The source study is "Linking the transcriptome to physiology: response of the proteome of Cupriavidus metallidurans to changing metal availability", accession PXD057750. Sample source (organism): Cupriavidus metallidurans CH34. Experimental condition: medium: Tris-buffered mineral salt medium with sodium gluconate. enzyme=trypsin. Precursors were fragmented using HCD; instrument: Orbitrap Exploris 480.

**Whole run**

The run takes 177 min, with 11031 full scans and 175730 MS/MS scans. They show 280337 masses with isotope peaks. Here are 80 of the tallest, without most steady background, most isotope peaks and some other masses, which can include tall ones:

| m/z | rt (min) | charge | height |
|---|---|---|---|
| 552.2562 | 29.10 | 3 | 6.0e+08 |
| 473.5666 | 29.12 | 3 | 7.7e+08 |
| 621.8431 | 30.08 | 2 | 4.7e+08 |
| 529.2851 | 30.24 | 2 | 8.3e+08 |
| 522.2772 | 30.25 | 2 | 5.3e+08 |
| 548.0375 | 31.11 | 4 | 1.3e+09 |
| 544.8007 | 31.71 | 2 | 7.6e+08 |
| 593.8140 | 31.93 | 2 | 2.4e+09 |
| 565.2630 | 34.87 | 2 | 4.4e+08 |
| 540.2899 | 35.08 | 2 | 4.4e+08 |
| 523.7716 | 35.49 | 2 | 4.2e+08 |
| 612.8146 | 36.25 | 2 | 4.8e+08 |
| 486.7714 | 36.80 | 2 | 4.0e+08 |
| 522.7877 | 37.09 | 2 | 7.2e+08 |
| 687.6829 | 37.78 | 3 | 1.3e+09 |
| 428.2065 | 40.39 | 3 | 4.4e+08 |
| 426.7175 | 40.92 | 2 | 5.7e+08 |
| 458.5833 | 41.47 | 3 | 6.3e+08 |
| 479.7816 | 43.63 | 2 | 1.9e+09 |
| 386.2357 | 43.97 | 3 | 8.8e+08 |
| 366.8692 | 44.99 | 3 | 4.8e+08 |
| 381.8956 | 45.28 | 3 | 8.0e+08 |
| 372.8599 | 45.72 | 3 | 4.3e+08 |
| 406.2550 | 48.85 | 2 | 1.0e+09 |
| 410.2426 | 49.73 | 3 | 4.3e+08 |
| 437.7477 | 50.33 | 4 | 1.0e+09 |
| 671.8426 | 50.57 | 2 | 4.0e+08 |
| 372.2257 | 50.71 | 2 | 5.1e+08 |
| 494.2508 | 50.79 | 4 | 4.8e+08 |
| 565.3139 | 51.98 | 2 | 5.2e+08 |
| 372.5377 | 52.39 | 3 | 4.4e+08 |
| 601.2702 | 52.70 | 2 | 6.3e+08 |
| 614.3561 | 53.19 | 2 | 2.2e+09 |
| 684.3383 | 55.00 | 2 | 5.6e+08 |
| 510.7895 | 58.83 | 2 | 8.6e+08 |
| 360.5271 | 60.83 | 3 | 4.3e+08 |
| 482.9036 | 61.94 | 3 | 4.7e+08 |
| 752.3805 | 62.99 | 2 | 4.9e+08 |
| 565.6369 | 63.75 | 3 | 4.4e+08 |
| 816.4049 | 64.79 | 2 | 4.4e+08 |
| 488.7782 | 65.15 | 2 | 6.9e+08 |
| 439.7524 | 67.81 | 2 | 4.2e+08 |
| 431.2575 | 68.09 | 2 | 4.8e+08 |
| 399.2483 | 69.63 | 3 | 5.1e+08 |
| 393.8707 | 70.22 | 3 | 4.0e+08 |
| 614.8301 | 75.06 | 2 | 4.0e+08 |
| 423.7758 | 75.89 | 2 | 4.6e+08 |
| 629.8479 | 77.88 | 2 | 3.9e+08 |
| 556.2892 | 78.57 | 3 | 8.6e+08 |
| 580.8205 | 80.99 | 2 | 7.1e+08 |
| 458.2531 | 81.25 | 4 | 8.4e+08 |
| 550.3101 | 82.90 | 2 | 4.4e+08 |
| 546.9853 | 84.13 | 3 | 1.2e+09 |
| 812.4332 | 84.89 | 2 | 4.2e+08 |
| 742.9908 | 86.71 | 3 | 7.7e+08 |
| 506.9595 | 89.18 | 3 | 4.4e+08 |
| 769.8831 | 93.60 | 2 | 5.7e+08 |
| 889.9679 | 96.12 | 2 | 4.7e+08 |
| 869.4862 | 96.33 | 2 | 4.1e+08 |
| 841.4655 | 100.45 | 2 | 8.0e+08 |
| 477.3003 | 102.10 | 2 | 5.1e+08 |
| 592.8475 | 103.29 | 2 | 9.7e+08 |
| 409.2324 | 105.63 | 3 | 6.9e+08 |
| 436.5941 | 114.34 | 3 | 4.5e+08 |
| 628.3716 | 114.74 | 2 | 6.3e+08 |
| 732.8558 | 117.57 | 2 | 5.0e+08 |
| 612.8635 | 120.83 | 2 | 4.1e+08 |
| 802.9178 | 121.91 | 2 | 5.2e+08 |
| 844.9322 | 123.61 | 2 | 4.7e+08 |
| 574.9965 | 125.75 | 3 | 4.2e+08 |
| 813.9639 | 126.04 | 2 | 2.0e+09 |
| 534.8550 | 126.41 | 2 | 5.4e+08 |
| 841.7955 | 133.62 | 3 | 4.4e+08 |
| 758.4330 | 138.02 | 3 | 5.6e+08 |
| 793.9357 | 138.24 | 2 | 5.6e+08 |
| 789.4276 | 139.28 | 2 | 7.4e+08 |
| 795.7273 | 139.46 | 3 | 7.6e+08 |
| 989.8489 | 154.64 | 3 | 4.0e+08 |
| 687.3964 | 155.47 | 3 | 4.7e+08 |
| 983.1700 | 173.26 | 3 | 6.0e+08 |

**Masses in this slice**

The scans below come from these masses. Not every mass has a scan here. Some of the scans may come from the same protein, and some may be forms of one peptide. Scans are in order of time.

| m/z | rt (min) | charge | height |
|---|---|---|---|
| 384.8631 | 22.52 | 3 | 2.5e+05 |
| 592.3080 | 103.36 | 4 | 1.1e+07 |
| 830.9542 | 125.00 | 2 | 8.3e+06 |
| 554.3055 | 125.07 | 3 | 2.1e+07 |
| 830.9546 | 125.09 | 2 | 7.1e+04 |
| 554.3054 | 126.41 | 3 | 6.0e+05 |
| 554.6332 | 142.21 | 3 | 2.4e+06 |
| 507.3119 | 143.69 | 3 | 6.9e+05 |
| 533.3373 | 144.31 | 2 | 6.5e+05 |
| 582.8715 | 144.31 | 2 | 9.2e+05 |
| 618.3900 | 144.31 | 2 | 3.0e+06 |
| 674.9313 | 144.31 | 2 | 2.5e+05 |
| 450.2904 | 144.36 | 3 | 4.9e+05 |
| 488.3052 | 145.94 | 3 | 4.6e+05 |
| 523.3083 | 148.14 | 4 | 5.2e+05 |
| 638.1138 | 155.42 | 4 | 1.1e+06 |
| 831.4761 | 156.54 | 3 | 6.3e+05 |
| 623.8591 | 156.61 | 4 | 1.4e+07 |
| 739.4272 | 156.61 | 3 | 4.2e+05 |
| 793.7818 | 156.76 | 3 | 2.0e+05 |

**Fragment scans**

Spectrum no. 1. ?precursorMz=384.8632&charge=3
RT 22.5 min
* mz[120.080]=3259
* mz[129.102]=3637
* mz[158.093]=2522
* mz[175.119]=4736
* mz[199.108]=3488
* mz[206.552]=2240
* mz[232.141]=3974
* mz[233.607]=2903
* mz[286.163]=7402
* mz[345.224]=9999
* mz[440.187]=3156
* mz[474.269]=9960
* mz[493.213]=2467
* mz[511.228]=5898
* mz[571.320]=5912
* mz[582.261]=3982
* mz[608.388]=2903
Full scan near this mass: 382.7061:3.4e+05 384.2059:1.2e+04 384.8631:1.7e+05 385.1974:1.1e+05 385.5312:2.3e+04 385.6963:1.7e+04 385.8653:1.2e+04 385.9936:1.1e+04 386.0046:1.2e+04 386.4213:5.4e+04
Ion assignments: y(1) at 175.119, y(2) at 232.141, y(3) at 345.224, y(4) at 474.269, y(5) at 571.320, y(5)(2+) at 286.163, b(5) at 440.187, b(6) at 511.228, b(7) at 582.261, y(1)-NH3 at 158.093, b(6)-H2O at 493.213
Assignment: SSHAGAAPELGR (very strong, 99%)
From: Glutamate carboxypeptidase, metallopeptidase (Rmet_4870, Q1LDP4)

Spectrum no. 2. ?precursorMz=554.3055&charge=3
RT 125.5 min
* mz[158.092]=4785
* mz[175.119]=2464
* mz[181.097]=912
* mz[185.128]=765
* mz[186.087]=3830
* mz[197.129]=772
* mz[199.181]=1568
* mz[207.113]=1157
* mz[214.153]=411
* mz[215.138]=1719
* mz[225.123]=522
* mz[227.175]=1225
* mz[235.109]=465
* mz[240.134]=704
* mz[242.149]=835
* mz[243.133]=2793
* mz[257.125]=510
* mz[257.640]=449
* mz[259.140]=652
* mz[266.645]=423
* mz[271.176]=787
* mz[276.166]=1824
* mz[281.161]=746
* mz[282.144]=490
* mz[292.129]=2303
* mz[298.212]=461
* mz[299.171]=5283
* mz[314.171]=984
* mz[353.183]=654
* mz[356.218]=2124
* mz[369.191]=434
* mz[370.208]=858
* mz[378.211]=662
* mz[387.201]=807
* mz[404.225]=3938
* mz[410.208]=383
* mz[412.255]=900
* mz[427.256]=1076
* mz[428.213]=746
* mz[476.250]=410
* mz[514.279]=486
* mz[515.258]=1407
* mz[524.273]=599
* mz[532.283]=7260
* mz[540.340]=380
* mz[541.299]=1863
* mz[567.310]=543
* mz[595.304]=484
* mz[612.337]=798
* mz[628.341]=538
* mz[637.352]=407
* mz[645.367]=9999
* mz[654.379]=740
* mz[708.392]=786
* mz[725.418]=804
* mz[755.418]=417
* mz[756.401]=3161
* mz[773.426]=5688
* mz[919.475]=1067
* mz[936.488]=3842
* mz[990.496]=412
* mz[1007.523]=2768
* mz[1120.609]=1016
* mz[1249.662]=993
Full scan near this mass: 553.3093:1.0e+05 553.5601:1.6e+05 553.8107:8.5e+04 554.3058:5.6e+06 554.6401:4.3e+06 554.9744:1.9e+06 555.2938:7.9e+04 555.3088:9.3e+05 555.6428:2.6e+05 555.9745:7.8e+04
Ion assignments: y(1) at 175.119, y(2) at 276.166, y(3) at 404.225, y(4) at 532.283, y(4)(2+) at 266.645, y(5) at 645.367, y(6) at 773.426, y(7) at 936.488, y(8) at 1007.523, y(9) at 1120.609, y(10) at 1249.662, b(2) at 186.087, b(3) at 299.171, b(4) at 412.255, b(5) at 541.299, b(6) at 654.379, b(7) at 725.418, y(2)-NH3 at 259.140, y(3)-NH3 at 387.201, y(4)-NH3 at 515.258, y(4)-H2O(2+) at 257.640, y(5)-NH3 at 628.341, y(6)-H2O at 755.418, y(6)-NH3 at 756.401, y(6)-H2O(2+) at 378.211, y(8)-NH3 at 990.496, b(3)-H2O at 281.161, b(3)-NH3 at 282.144, b(5)-NH3 at 524.273, b(6)-NH3 at 637.352, b(7)-NH3 at 708.392, a(2) at 158.092, a(3) at 271.176, int. AL at 185.128, int. LI-CO at 199.181, int. AY-CO at 207.113, int. QL-CO at 214.153, int. IE-CO at 215.138, int. IE-H2O at 225.123, int. LI at 227.175, int. AY at 235.109, int. QL at 242.149, int. IE at 243.133, int. QQ at 257.125, int. YQ at 292.129, int. ALI at 298.212, int. ELA at 314.171, int. LIE at 356.218, int. QLQ at 370.208, int. ALIE at 427.256, int. LAYQ at 476.250
Assignment: NALIELAYQLQQTR (very strong, 99%)
From: Glutamate carboxypeptidase, metallopeptidase (Rmet_4870, Q1LDP4)

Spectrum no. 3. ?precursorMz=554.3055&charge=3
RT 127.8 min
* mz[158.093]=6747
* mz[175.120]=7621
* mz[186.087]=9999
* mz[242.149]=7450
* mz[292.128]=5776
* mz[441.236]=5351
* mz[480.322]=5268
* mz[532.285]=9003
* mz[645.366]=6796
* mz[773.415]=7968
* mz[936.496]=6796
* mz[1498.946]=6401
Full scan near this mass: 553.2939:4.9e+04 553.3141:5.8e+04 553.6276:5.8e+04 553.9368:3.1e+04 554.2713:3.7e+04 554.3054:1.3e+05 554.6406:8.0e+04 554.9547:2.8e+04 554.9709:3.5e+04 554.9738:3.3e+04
The same precursor as scan 2, but 2 min later. Shared peaks include that scan's b(2), y(1), y(4), y(5), y(6) and y(7).
Ion assignments: y(1) at 175.120, y(4) at 532.285, y(5) at 645.366, y(6) at 773.415, y(7) at 936.496, b(2) at 186.087, a(2) at 158.093, int. QL at 242.149, int. YQ at 292.128
Assignment: NALIELAYQLQQTR (strong, 90%)
From: Glutamate carboxypeptidase, metallopeptidase (Rmet_4870, Q1LDP4)

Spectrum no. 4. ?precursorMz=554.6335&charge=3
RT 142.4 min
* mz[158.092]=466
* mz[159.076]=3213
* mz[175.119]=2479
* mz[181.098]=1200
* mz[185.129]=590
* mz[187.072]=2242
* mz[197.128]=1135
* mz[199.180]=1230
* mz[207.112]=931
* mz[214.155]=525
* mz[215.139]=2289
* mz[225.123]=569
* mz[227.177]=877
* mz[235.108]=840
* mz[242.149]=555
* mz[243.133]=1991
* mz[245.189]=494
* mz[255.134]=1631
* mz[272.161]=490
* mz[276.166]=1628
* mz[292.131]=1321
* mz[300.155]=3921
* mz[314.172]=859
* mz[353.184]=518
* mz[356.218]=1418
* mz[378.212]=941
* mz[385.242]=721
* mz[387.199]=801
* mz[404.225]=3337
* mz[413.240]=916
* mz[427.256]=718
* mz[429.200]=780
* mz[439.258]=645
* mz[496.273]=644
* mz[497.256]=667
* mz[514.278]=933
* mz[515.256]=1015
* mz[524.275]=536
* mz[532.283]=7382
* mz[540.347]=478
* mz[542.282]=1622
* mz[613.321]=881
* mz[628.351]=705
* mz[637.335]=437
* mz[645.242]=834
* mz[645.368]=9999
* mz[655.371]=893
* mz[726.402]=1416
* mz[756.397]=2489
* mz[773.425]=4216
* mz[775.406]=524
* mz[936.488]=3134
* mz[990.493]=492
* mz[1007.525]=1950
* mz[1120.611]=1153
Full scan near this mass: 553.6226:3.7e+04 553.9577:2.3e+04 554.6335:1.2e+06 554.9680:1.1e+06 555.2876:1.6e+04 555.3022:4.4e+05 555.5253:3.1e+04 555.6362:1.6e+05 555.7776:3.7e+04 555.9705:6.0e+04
Against scan 2, this peptide measures about 0.98 Da heavier. Recurring here: scan 2's y(2), y(3), y(4), y(5), y(6), y(7), y(8) and y(9). Shifted by that mass: that scan's b(2) to 187.072, b(3) to 300.155, b(4) to 413.240, b(5) to 542.282, b(6) to 655.371.
Ion assignments: y(1) at 175.119, y(2) at 276.166, y(3) at 404.225, y(4) at 532.283, y(5) at 645.368, y(6) at 773.425, y(7) at 936.488, y(8) at 1007.525, y(9) at 1120.611, b(2) at 187.072, b(3) at 300.155, b(4) at 413.240, b(5) at 542.282, b(6) at 655.371, b(7) at 726.402, y(1)-NH3 at 158.092, y(3)-NH3 at 387.199, y(4)-H2O at 514.278, y(4)-NH3 at 515.256, y(6)-NH3 at 756.397, y(6)-H2O(2+) at 378.212, y(8)-NH3 at 990.493, b(5)-H2O at 524.275, a(2) at 159.076, a(3) at 272.161, a(4) at 385.242, int. AL at 185.129, int. LI-CO at 199.180, int. AY-CO at 207.112, int. QL-CO at 214.155, int. IE-CO at 215.139, int. IE-H2O at 225.123, int. LI at 227.177, int. AY at 235.108, int. QL at 242.149, int. IE at 243.133, int. YQ at 292.131, int. ELA at 314.172, int. LIE at 356.218, int. ALIE at 427.256
Assignment: N(deam)ALIELAYQLQQTR (very strong, 98%)
From: Glutamate carboxypeptidase, metallopeptidase (Rmet_4870, Q1LDP4)

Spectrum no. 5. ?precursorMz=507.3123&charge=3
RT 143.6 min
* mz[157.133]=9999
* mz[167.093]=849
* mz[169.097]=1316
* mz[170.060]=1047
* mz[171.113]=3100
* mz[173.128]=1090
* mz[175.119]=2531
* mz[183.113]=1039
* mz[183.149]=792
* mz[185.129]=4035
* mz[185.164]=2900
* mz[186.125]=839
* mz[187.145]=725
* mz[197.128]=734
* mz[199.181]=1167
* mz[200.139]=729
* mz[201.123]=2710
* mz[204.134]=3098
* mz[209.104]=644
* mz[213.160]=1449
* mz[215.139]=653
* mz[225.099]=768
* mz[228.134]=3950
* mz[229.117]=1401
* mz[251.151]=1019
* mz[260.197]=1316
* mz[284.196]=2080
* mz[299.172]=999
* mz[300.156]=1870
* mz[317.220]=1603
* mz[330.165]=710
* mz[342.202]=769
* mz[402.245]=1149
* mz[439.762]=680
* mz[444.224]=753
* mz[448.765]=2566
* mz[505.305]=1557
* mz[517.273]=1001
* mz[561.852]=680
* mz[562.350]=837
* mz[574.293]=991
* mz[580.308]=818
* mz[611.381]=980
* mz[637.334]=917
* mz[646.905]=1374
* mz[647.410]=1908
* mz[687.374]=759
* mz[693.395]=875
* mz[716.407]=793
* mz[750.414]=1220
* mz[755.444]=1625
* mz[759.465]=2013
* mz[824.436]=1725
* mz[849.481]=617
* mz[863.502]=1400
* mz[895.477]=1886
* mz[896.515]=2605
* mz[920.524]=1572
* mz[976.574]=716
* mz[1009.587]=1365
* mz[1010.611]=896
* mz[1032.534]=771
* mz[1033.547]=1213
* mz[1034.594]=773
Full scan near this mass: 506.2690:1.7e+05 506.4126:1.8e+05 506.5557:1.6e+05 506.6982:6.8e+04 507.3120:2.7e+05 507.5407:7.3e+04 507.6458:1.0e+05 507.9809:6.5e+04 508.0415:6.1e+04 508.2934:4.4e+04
Ion assignments: y(1) at 204.134, y(2) at 317.220, y(6) at 759.465, y(7) at 896.515, y(7)(2+) at 448.765, y(8) at 1009.587, y(8)(2+) at 505.305, y(9)(2+) at 561.852, y(10)(2+) at 611.381, y(11)(2+) at 646.905, b(3) at 228.134, b(4) at 299.172, y(1)-H2O at 186.125, y(7)-H2O(2+) at 439.762, a(3) at 200.139, int. IAV at 284.196, int. SLE at 330.165, y(9)(2+) isotope at 562.350, y(11)(2+) isotope at 647.410
Assignment: GGIAVILHSLEILK(cam) (moderate, 70%)
From: Glutamate carboxypeptidase, metallopeptidase (Rmet_4870, Q1LDP4), if the peptide is right

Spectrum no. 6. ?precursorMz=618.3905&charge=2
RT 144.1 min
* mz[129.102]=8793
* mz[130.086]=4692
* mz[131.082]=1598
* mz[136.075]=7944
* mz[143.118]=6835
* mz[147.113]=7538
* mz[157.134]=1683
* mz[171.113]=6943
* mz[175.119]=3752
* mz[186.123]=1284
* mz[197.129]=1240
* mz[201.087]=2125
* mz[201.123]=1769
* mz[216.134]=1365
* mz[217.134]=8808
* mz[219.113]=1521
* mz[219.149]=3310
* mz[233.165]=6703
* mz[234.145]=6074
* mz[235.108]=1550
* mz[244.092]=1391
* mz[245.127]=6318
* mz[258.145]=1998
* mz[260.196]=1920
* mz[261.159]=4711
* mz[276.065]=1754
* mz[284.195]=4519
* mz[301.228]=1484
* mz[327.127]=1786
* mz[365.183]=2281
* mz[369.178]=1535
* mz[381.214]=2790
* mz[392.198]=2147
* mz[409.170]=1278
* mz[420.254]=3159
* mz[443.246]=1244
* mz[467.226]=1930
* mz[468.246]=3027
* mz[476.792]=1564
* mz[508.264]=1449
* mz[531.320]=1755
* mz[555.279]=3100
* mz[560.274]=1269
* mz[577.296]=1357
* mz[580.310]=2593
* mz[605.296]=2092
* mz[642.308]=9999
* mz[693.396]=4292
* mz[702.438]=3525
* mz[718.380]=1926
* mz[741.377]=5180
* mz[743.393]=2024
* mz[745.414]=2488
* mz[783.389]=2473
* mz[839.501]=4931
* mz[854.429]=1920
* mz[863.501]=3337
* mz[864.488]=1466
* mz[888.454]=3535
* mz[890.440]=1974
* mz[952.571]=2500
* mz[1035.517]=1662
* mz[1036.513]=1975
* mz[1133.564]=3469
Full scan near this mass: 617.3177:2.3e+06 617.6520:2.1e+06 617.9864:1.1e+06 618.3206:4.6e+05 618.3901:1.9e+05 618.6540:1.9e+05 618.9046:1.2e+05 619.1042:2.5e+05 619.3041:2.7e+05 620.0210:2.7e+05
Ion assignments: y(1) at 147.113, y(2) at 260.196, y(6) at 702.438, y(7) at 839.501, y(7)(2+) at 420.254, y(8) at 952.571, y(8)(2+) at 476.792, b(2) at 171.113, b(3) at 284.195, b(8) at 863.501, y(1)-H2O at 129.102, y(1)-NH3 at 130.086, a(2) at 143.118, int. SLEI at 443.246, int. HSLE at 467.226
Assignment: AVILHSLEILK (very strong, 99%)
From: Glutamate carboxypeptidase, metallopeptidase (Rmet_4870, Q1LDP4)

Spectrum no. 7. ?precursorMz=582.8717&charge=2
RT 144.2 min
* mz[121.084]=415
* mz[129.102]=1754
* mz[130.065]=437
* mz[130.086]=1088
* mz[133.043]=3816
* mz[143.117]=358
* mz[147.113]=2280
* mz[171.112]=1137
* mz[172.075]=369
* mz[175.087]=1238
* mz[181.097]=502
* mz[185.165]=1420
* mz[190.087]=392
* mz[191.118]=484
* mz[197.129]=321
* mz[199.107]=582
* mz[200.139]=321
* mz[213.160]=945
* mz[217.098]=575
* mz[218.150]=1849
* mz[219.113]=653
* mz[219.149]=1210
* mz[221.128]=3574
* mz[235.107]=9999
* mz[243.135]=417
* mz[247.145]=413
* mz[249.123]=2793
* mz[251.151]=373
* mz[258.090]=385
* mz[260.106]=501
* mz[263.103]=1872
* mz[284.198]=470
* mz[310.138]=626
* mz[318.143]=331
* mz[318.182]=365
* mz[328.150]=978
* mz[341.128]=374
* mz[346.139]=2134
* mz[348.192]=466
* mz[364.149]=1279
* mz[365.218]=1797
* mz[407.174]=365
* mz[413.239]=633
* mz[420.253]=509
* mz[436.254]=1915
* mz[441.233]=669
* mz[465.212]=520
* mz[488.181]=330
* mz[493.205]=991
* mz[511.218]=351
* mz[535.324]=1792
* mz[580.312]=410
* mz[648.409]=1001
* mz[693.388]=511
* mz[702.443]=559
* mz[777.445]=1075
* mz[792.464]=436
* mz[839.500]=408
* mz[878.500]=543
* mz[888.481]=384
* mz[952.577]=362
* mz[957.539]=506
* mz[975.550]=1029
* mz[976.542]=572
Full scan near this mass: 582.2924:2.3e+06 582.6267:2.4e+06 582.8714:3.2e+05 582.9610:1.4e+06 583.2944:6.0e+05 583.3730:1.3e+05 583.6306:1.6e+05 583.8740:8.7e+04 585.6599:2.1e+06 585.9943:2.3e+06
Relative to scan 6, this peptide measures about 71.04 Da lighter. The two peak together, so the shorter may have broken off the longer in the ion source. Shared peaks include that scan's y(1), y(6), y(7), y(7)(2+) and y(8). Shifted by that mass: scan 6's b(3) to 213.160 (b(2) here), b(8) to 792.464 (b(7) here).
Ion assignments: y(1) at 147.113, y(6) at 702.443, y(7) at 839.500, y(7)(2+) at 420.253, y(8) at 952.577, b(2) at 213.160, b(7) at 792.464, y(1)-H2O at 129.102, y(1)-NH3 at 130.086, a(2) at 185.165
Assignment: VILHSLEILK (moderate, 80%)
From: Glutamate carboxypeptidase, metallopeptidase (Rmet_4870, Q1LDP4), if the peptide is right

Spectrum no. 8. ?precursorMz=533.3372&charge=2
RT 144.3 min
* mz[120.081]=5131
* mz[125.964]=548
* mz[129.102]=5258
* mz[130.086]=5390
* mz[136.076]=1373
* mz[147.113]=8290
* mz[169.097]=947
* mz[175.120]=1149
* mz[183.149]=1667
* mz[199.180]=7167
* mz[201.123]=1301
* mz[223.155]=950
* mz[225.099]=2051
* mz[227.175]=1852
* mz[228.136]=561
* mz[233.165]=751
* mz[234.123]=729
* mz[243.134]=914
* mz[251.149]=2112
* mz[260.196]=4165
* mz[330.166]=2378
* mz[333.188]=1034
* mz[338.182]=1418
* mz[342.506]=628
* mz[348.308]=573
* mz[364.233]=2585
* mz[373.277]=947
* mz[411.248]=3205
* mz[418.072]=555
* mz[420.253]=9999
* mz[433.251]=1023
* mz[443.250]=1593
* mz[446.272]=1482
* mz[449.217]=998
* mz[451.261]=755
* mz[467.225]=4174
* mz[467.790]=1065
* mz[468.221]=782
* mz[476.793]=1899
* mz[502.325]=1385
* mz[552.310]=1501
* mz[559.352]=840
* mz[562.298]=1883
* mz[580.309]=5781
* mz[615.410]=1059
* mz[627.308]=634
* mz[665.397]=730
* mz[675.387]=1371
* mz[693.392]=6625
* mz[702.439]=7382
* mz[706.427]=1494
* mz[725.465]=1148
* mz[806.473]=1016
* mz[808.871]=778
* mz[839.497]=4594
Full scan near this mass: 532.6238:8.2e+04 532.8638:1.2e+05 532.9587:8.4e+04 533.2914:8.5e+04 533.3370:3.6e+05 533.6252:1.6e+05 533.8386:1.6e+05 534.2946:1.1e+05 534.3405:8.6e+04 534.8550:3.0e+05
Against scan 6, the neutral mass is about 170.11 Da lighter. The two peak together, so the shorter may have broken off the longer in the ion source. Recurring here: that scan's y(1), y(2), y(6), y(7), y(7)(2+) and y(8)(2+). Moved by the same mass: that scan's b(8) to 693.392 (b(6) here).
Ion assignments: y(1) at 147.113, y(2) at 260.196, y(3) at 373.277, y(4) at 502.325, y(5) at 615.410, y(6) at 702.439, y(7) at 839.497, y(7)(2+) at 420.253, y(8)(2+) at 476.793, b(2) at 227.175, b(3) at 364.233, b(4) at 451.261, b(6) at 693.392, b(7) at 806.473, y(1)-H2O at 129.102, y(1)-NH3 at 130.086, y(7)-H2O(2+) at 411.248, y(8)-H2O(2+) at 467.790, b(4)-H2O at 433.251, b(6)-H2O at 675.387, a(2) at 199.180, a(6) at 665.397, int. SL at 201.123, int. LH-CO at 223.155, int. HS at 225.099, int. LE at 243.134, int. LH at 251.149, int. SLE at 330.166, int. LHS at 338.182, int. SLEI at 443.250, int. HSLE at 467.225
Assignment: ILHSLEILK (very strong, 99%)
From: Glutamate carboxypeptidase, metallopeptidase (Rmet_4870, Q1LDP4)

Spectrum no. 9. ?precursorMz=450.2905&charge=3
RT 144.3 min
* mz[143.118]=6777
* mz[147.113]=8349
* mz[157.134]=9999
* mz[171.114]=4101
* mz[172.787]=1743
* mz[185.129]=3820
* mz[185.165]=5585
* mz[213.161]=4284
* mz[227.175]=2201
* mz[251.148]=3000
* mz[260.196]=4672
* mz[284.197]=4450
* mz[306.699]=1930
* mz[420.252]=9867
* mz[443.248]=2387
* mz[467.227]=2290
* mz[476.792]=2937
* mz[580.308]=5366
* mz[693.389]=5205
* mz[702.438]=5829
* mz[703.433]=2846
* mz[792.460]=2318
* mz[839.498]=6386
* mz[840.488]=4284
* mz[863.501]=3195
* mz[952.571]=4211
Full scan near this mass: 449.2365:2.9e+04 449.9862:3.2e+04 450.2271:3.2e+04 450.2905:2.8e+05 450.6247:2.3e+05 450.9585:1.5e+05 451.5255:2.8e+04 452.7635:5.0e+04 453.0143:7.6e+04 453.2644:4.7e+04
Relative to scan 6, this peptide measures about 113.08 Da heavier. Shared peaks include that scan's y(1), y(2), y(6), y(7), y(7)(2+), y(8) and y(8)(2+). Moved by the same mass: that scan's b(2) to 284.197 (b(3) here).
Ion assignments: y(1) at 147.113, y(2) at 260.196, y(6) at 702.438, y(7) at 839.498, y(7)(2+) at 420.252, y(8) at 952.571, y(8)(2+) at 476.792, b(2) at 185.129, b(3) at 284.197, a(2) at 157.134, int. AV-CO at 143.118, int. AV at 171.114, int. VI-CO at 185.165, int. VI at 213.161, int. IL at 227.175, int. LH at 251.148, int. SLEI at 443.248, int. HSLE at 467.227
Assignment: IAVILHSLEILK (very strong, 99%)
From: Glutamate carboxypeptidase, metallopeptidase (Rmet_4870, Q1LDP4)

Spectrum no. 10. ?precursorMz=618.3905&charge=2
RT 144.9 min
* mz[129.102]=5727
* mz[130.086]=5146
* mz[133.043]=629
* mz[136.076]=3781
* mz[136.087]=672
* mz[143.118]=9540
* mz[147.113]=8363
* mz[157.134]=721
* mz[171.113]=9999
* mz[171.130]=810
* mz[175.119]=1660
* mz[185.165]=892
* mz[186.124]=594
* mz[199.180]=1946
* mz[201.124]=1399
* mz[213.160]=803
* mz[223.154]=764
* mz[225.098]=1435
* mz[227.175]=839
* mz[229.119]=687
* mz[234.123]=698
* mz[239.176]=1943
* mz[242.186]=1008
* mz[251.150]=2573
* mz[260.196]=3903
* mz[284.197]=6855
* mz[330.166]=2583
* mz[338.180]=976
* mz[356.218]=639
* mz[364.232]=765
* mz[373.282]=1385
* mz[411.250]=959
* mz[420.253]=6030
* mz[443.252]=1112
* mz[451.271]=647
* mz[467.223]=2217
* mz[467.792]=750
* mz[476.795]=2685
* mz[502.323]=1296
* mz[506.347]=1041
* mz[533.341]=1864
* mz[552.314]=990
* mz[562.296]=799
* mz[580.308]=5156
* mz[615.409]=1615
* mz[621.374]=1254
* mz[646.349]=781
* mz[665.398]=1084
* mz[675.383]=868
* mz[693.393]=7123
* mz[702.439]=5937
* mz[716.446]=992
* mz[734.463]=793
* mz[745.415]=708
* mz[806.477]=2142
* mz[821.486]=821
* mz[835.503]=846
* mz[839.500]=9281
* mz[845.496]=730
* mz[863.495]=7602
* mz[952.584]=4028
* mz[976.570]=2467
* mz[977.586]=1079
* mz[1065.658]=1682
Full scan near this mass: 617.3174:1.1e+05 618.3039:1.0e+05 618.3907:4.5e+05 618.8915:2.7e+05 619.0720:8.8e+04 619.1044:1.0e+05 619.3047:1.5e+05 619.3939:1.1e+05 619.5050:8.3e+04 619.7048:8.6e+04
The same precursor as scan 6. Recurring here: that scan's b(8), y(1), y(2), y(6), y(7), y(7)(2+), y(8) and y(8)(2+).
Ion assignments: y(1) at 147.113, y(2) at 260.196, y(3) at 373.282, y(4) at 502.323, y(5) at 615.409, y(6) at 702.439, y(7) at 839.500, y(7)(2+) at 420.253, y(8) at 952.584, y(8)(2+) at 476.795, y(9) at 1065.658, y(9)(2+) at 533.341, b(2) at 171.113, b(3) at 284.197, b(6) at 621.374, b(7) at 734.463, b(8) at 863.495, y(1)-H2O at 129.102, y(1)-NH3 at 130.086, y(2)-H2O at 242.186, y(7)-H2O at 821.486, y(7)-H2O(2+) at 411.250, y(8)-H2O(2+) at 467.792, b(7)-H2O at 716.446, b(8)-H2O at 845.496, a(2) at 143.118, a(8) at 835.503, int. VI-CO at 185.165, int. IL-CO at 199.180, int. SL at 201.124, int. VI at 213.160, int. LH-CO at 223.154, int. HS at 225.098, int. IL at 227.175, int. LH at 251.150, int. SLE at 330.166, int. LHS at 338.180, int. LEI at 356.218, int. ILH at 364.232, int. SLEI at 443.252, int. HSLE at 467.223
Assignment: AVILHSLEILK (very strong, 99%)
From: Glutamate carboxypeptidase, metallopeptidase (Rmet_4870, Q1LDP4)

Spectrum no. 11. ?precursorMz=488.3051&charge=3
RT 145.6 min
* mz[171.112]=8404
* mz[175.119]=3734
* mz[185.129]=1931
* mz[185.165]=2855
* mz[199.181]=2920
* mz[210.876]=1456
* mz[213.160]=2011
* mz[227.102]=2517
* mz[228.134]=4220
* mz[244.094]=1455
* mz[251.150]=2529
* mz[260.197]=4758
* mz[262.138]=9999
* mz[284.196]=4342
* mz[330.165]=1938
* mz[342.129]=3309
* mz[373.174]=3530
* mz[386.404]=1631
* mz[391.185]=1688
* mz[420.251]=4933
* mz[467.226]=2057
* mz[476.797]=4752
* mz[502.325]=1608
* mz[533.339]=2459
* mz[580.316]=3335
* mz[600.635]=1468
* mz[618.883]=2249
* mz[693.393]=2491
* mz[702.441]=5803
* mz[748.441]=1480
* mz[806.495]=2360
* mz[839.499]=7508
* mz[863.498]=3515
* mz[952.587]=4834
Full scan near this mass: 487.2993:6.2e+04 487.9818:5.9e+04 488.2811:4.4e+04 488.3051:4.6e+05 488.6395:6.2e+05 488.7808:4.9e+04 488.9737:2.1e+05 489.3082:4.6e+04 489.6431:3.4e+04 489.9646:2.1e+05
Relative to scan 9, this peptide measures about 114.04 Da heavier. The peaks in common include that scan's y(2), y(6), y(7), y(7)(2+), y(8) and y(8)(2+).
Ion assignments: y(2) at 260.197, y(4) at 502.325, y(6) at 702.441, y(7) at 839.499, y(7)(2+) at 420.251, y(8) at 952.587, y(8)(2+) at 476.797, y(9)(2+) at 533.339, b(3) at 228.134, int. IAV at 284.196, int. SLE at 330.165, int. HSLE at 467.226
Assignment: GGIAVILHSLEILK (very strong, 99%)
From: Glutamate carboxypeptidase, metallopeptidase (Rmet_4870, Q1LDP4)

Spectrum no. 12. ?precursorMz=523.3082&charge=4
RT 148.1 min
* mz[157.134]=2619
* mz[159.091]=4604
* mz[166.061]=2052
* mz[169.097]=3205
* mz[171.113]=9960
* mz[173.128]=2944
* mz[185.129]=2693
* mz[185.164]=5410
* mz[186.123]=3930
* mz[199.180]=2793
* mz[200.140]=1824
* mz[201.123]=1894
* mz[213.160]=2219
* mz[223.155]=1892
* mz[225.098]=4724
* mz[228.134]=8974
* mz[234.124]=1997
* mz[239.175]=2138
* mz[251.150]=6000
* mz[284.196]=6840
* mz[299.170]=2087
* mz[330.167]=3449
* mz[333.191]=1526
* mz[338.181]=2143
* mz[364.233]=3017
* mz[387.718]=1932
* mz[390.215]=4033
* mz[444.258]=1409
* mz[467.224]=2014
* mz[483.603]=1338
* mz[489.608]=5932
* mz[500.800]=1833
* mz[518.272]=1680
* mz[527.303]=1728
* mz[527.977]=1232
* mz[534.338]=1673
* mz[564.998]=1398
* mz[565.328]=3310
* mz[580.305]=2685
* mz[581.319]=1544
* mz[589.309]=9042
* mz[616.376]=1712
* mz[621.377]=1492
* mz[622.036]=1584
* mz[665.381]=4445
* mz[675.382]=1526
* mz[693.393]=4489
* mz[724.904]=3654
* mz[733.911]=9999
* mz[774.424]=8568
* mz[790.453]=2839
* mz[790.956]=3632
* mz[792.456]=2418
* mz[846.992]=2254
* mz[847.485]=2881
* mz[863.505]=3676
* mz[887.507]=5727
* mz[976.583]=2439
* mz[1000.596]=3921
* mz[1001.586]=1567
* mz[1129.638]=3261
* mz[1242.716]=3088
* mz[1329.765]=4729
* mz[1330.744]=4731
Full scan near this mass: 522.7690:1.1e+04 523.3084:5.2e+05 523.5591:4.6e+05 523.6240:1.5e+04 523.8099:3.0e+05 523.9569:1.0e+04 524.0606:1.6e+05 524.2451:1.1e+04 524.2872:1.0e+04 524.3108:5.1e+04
Compared with scan 11, this peptide measures about 627.31 Da heavier. Recurring here: that scan's b(3). Shifted by that mass, divided by the ion's charge: scan 11's y(2) to 887.507 (y(7) here), y(4) to 1129.638 (y(9) here), y(6) to 1329.765 (y(11) here), y(7)(2+) to 733.911 (y(12)(2+) here), y(8)(2+) to 790.453 (y(13)(2+) here).
Ion assignments: y(2) at 333.191, y(3) at 390.215, y(4) at 518.272, y(5) at 589.309, y(6) at 774.424, y(6)(2+) at 387.718, y(7) at 887.507, y(7)(2+) at 444.258, y(8) at 1000.596, y(8)(2+) at 500.800, y(9) at 1129.638, y(9)(2+) at 565.328, y(10) at 1242.716, y(11) at 1329.765, y(11)(2+) at 665.381, y(12)(2+) at 733.911, y(12)(3+) at 489.608, y(13)(2+) at 790.453, y(13)(3+) at 527.303, y(14)(2+) at 846.992, y(14)(3+) at 564.998, b(3) at 228.134, b(4) at 299.170, y(12)-H2O(2+) at 724.904, a(3) at 200.140, int. IA-CO at 157.134, int. GI at 171.113, int. SL-CO at 173.128, int. IA at 185.129, int. VI-CO at 185.164, int. SL at 201.123, int. VI at 213.160, int. LH-CO at 223.155, int. HS at 225.098, int. LH at 251.150, int. IAV at 284.196, int. SLE at 330.167, int. LHS at 338.181, int. ILH at 364.233, int. HSLE at 467.224, imm. W at 159.091, y(13)(2+) isotope at 790.956
Assignment: GGIAVILHSLEILK(cam)AQGWK (strong, 90%)
From: Glutamate carboxypeptidase, metallopeptidase (Rmet_4870, Q1LDP4)

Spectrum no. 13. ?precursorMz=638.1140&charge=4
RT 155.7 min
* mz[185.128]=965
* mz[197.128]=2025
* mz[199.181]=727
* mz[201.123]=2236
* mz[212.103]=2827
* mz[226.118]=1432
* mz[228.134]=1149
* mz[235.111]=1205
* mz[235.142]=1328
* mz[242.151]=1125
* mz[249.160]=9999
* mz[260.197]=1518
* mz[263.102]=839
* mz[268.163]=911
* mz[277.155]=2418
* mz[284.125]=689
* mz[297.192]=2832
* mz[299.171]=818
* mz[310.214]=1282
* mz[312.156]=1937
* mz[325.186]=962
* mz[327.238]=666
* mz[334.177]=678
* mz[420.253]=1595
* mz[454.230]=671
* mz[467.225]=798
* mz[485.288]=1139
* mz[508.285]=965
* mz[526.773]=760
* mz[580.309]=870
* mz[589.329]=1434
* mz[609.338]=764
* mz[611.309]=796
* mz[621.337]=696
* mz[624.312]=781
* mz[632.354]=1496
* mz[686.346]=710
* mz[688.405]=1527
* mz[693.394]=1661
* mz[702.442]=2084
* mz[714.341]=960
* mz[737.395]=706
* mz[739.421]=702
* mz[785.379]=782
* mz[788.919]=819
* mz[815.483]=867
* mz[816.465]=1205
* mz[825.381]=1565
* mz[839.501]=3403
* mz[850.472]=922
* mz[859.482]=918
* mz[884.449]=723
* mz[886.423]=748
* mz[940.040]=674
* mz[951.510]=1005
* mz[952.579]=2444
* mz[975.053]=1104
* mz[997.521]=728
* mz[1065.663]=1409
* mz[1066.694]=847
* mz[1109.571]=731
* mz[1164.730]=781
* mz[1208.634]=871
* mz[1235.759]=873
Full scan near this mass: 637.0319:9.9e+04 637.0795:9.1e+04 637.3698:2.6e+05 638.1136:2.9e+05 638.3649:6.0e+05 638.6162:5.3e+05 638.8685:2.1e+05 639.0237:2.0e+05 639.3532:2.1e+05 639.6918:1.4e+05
Ion assignments: y(2) at 260.197, y(6) at 702.442, y(7) at 839.501, y(7)(2+) at 420.253, y(8) at 952.579, y(9) at 1065.663, y(10) at 1164.730, y(11) at 1235.759, y(18)(2+) at 975.053, y(21)(3+) at 739.421, b(2) at 277.155, b(3) at 334.177, a(2) at 249.160, int. GPG at 212.103, int. GGI at 228.134, int. GIA at 242.151, int. PGI at 268.163, int. GGIA at 299.171, int. GPGI at 325.186, int. PGIAD at 454.230, int. HSLE at 467.225
Assignment: LYGPGIADDK(cam)GGIAVILHSLEILK (very weak, 35%)
From: Glutamate carboxypeptidase, metallopeptidase (Rmet_4870, Q1LDP4), if the peptide is right

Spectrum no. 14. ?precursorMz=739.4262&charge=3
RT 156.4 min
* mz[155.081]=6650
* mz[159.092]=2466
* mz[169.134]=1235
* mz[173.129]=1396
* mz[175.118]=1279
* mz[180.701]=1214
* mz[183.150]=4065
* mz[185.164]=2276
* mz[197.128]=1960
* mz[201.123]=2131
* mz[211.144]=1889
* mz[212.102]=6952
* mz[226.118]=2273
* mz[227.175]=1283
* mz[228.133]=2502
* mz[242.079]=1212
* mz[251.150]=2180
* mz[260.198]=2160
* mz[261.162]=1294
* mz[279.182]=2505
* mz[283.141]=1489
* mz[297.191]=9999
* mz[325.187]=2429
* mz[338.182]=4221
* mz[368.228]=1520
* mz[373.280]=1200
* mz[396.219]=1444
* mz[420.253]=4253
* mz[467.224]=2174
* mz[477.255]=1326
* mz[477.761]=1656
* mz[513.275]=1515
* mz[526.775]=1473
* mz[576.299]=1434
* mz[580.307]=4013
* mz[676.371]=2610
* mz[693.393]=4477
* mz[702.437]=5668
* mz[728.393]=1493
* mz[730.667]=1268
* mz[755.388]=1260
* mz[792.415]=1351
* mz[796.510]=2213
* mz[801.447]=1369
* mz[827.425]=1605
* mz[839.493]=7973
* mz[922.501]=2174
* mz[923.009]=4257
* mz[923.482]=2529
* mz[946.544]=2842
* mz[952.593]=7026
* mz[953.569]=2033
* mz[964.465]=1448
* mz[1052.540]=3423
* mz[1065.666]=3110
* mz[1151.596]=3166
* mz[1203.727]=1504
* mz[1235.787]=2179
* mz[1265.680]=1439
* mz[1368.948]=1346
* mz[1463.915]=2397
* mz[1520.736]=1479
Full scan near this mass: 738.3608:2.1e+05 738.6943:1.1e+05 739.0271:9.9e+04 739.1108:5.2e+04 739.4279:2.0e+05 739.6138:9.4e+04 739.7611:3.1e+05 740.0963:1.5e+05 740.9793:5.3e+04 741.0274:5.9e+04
Relative to scan 11, this peptide measures about 753.36 Da heavier. Recurring here: scan 11's y(2), y(6), y(7), y(7)(2+) and y(8).
Ion assignments: y(2) at 260.198, y(3) at 373.280, y(6) at 702.437, y(7) at 839.493, y(7)(2+) at 420.253, y(8) at 952.593, y(9) at 1065.666, y(11) at 1235.787, y(18)(2+) at 946.544, b(2) at 155.081, b(3) at 212.102, b(4) at 325.187, b(5) at 396.219, b(12) at 1052.540, b(12)(2+) at 526.775, b(13) at 1151.596, b(13)(2+) at 576.299, b(17)(2+) at 801.447, b(19)(2+) at 922.501, b(11)-NH3 at 964.465, a(4) at 297.191, a(5) at 368.228, int. SL-CO at 173.129, int. SL at 201.123, int. IL at 227.175, int. GGI at 228.133, int. LH at 251.150, int. LHS at 338.182, int. HSLE at 467.224, b(19)(2+) isotope at 923.009
Assignment: GPGIADDKGGIAVILHSLEILK (very strong, 99%)
From: Glutamate carboxypeptidase, metallopeptidase (Rmet_4870, Q1LDP4)

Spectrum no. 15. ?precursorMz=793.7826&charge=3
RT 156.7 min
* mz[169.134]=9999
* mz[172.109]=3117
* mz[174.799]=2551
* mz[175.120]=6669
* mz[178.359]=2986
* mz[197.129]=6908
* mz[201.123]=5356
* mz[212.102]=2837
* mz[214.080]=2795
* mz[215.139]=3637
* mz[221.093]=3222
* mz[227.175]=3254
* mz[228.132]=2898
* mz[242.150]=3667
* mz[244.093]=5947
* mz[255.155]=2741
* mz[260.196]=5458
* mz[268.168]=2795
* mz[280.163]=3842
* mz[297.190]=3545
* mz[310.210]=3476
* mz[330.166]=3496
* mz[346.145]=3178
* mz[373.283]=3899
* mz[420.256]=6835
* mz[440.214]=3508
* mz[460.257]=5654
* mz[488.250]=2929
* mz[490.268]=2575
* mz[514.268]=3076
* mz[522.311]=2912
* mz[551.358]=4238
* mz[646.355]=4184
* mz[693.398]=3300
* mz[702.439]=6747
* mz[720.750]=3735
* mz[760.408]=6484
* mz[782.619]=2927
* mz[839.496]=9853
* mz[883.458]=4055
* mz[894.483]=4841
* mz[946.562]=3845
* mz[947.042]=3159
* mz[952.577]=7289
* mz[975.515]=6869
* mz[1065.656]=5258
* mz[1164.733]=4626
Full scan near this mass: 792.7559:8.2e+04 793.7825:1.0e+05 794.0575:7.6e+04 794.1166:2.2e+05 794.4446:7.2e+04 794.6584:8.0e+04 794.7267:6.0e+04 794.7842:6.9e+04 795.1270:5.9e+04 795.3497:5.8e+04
Compared with scan 14, the neutral mass is about 163.07 Da heavier. Recurring here: scan 14's y(2), y(3), y(6), y(7), y(7)(2+), y(8), y(9) and y(18)(2+). Shifted by that mass: that scan's b(4) to 488.250 (b(5) here).
Ion assignments: y(2) at 260.196, y(3) at 373.283, y(6) at 702.439, y(7) at 839.496, y(7)(2+) at 420.256, y(8) at 952.577, y(9) at 1065.656, y(10) at 1164.733, y(18)(2+) at 946.562, b(2) at 221.093, b(5) at 488.250, a(5) at 460.257, int. GPG at 212.102, int. GGI at 228.132, int. GIA at 242.150, int. PGI at 268.168, int. SLE at 330.166
Assignment: YGPGIADDKGGIAVILHSLEILK (strong, 90%)
From: Glutamate carboxypeptidase, metallopeptidase (Rmet_4870, Q1LDP4)

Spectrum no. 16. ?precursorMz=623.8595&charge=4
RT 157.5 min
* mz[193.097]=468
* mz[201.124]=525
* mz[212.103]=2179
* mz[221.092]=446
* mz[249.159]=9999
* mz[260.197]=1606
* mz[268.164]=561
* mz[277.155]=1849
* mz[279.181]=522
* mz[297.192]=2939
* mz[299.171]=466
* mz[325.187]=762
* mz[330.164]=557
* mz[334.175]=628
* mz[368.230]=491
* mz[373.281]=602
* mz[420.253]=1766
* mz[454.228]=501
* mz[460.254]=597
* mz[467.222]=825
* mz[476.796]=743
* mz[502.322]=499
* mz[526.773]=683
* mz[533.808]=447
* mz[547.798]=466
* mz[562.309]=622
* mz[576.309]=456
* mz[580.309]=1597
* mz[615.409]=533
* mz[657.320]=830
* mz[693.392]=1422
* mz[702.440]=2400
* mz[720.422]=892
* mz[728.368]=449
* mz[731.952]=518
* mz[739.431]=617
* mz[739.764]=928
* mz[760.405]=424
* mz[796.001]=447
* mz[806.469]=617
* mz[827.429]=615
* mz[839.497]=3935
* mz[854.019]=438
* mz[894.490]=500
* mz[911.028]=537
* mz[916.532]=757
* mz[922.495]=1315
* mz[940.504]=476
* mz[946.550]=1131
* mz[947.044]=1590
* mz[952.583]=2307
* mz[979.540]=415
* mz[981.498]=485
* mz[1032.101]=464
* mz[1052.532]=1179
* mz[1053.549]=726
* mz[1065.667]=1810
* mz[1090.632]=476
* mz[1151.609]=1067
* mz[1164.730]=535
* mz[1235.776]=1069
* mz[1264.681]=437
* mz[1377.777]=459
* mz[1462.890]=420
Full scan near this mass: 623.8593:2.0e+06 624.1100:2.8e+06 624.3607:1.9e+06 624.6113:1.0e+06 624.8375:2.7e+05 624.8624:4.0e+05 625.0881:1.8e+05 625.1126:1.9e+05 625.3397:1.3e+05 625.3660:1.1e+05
Compared with scan 15, the neutral mass is about 113.08 Da heavier. Shared peaks include that scan's y(3), y(6), y(7), y(7)(2+), y(8), y(9), y(10) and y(18)(2+). Shifted by that mass: that scan's b(2) to 334.175 (b(3) here).
Ion assignments: y(2) at 260.197, y(3) at 373.281, y(4) at 502.322, y(5) at 615.409, y(6) at 702.440, y(7) at 839.497, y(7)(2+) at 420.253, y(8) at 952.583, y(8)(2+) at 476.796, y(9) at 1065.667, y(10) at 1164.730, y(11) at 1235.776, y(14) at 1462.890, y(14)(2+) at 731.952, y(15)(2+) at 796.001, y(17)(2+) at 911.028, y(18)(2+) at 946.550, y(21)(3+) at 720.422, y(22)(3+) at 739.431, b(2) at 277.155, b(3) at 334.175, a(2) at 249.159, int. YG-CO at 193.097, int. SL at 201.124, int. GPG at 212.103, int. YG at 221.092, int. PGI at 268.164, int. GGIA at 299.171, int. GPGI at 325.187, int. SLE at 330.164, int. PGIAD at 454.228, int. HSLE at 467.222, y(22)(3+) isotope at 739.764, y(18)(2+) isotope at 947.044
Assignment: LYGPGIADDKGGIAVILHSLEILK (very strong, 99%)
From: Glutamate carboxypeptidase, metallopeptidase (Rmet_4870, Q1LDP4)

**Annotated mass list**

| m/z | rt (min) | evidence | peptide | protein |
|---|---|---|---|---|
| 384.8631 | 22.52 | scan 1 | SSHAGAAPELGR | Glutamate carboxypeptidase, metallopeptidase (Q1LDP4) |
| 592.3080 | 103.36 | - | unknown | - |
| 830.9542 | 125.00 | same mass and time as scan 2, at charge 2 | NALIELAYQLQQTR | Glutamate carboxypeptidase, metallopeptidase (Q1LDP4) |
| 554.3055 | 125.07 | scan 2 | NALIELAYQLQQTR | Glutamate carboxypeptidase, metallopeptidase (Q1LDP4) |
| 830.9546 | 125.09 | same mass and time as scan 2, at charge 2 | NALIELAYQLQQTR | Glutamate carboxypeptidase, metallopeptidase (Q1LDP4) |
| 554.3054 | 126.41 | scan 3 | NALIELAYQLQQTR | Glutamate carboxypeptidase, metallopeptidase (Q1LDP4) |
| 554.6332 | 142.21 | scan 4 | N(deam)ALIELAYQLQQTR | Glutamate carboxypeptidase, metallopeptidase (Q1LDP4) |
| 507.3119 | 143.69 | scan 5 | GGIAVILHSLEILK(cam) (uncertain) | Glutamate carboxypeptidase, metallopeptidase (Q1LDP4), if the peptide is right |
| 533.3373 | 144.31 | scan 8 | ILHSLEILK | Glutamate carboxypeptidase, metallopeptidase (Q1LDP4) |
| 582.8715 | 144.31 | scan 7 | VILHSLEILK (uncertain) | Glutamate carboxypeptidase, metallopeptidase (Q1LDP4), if the peptide is right |
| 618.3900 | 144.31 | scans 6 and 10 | AVILHSLEILK | Glutamate carboxypeptidase, metallopeptidase (Q1LDP4) |
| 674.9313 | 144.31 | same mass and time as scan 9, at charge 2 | IAVILHSLEILK | Glutamate carboxypeptidase, metallopeptidase (Q1LDP4) |
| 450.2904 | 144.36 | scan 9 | IAVILHSLEILK | Glutamate carboxypeptidase, metallopeptidase (Q1LDP4) |
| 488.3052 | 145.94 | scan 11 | GGIAVILHSLEILK | Glutamate carboxypeptidase, metallopeptidase (Q1LDP4) |
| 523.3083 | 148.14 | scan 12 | GGIAVILHSLEILK(cam)AQGWK | Glutamate carboxypeptidase, metallopeptidase (Q1LDP4) |
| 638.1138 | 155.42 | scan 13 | LYGPGIADDK(cam)GGIAVILHSLEILK (only a guess) | Glutamate carboxypeptidase, metallopeptidase (Q1LDP4), if the peptide is right |
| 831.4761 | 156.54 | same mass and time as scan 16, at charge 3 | LYGPGIADDKGGIAVILHSLEILK | Glutamate carboxypeptidase, metallopeptidase (Q1LDP4) |
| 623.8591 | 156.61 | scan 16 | LYGPGIADDKGGIAVILHSLEILK | Glutamate carboxypeptidase, metallopeptidase (Q1LDP4) |
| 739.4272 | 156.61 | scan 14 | GPGIADDKGGIAVILHSLEILK | Glutamate carboxypeptidase, metallopeptidase (Q1LDP4) |
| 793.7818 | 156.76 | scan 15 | YGPGIADDKGGIAVILHSLEILK | Glutamate carboxypeptidase, metallopeptidase (Q1LDP4) |

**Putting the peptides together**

- Scans 1, 2, 3, 4, 6, 8, 9, 10, 11, 12, 14, 15 and 16: 10 peptides of Glutamate carboxypeptidase, metallopeptidase (Rmet_4870, Q1LDP4). These scans cover residues 131-159 and 228-253 of its 417 residues. Scans 5, 7 and 13 may belong here too.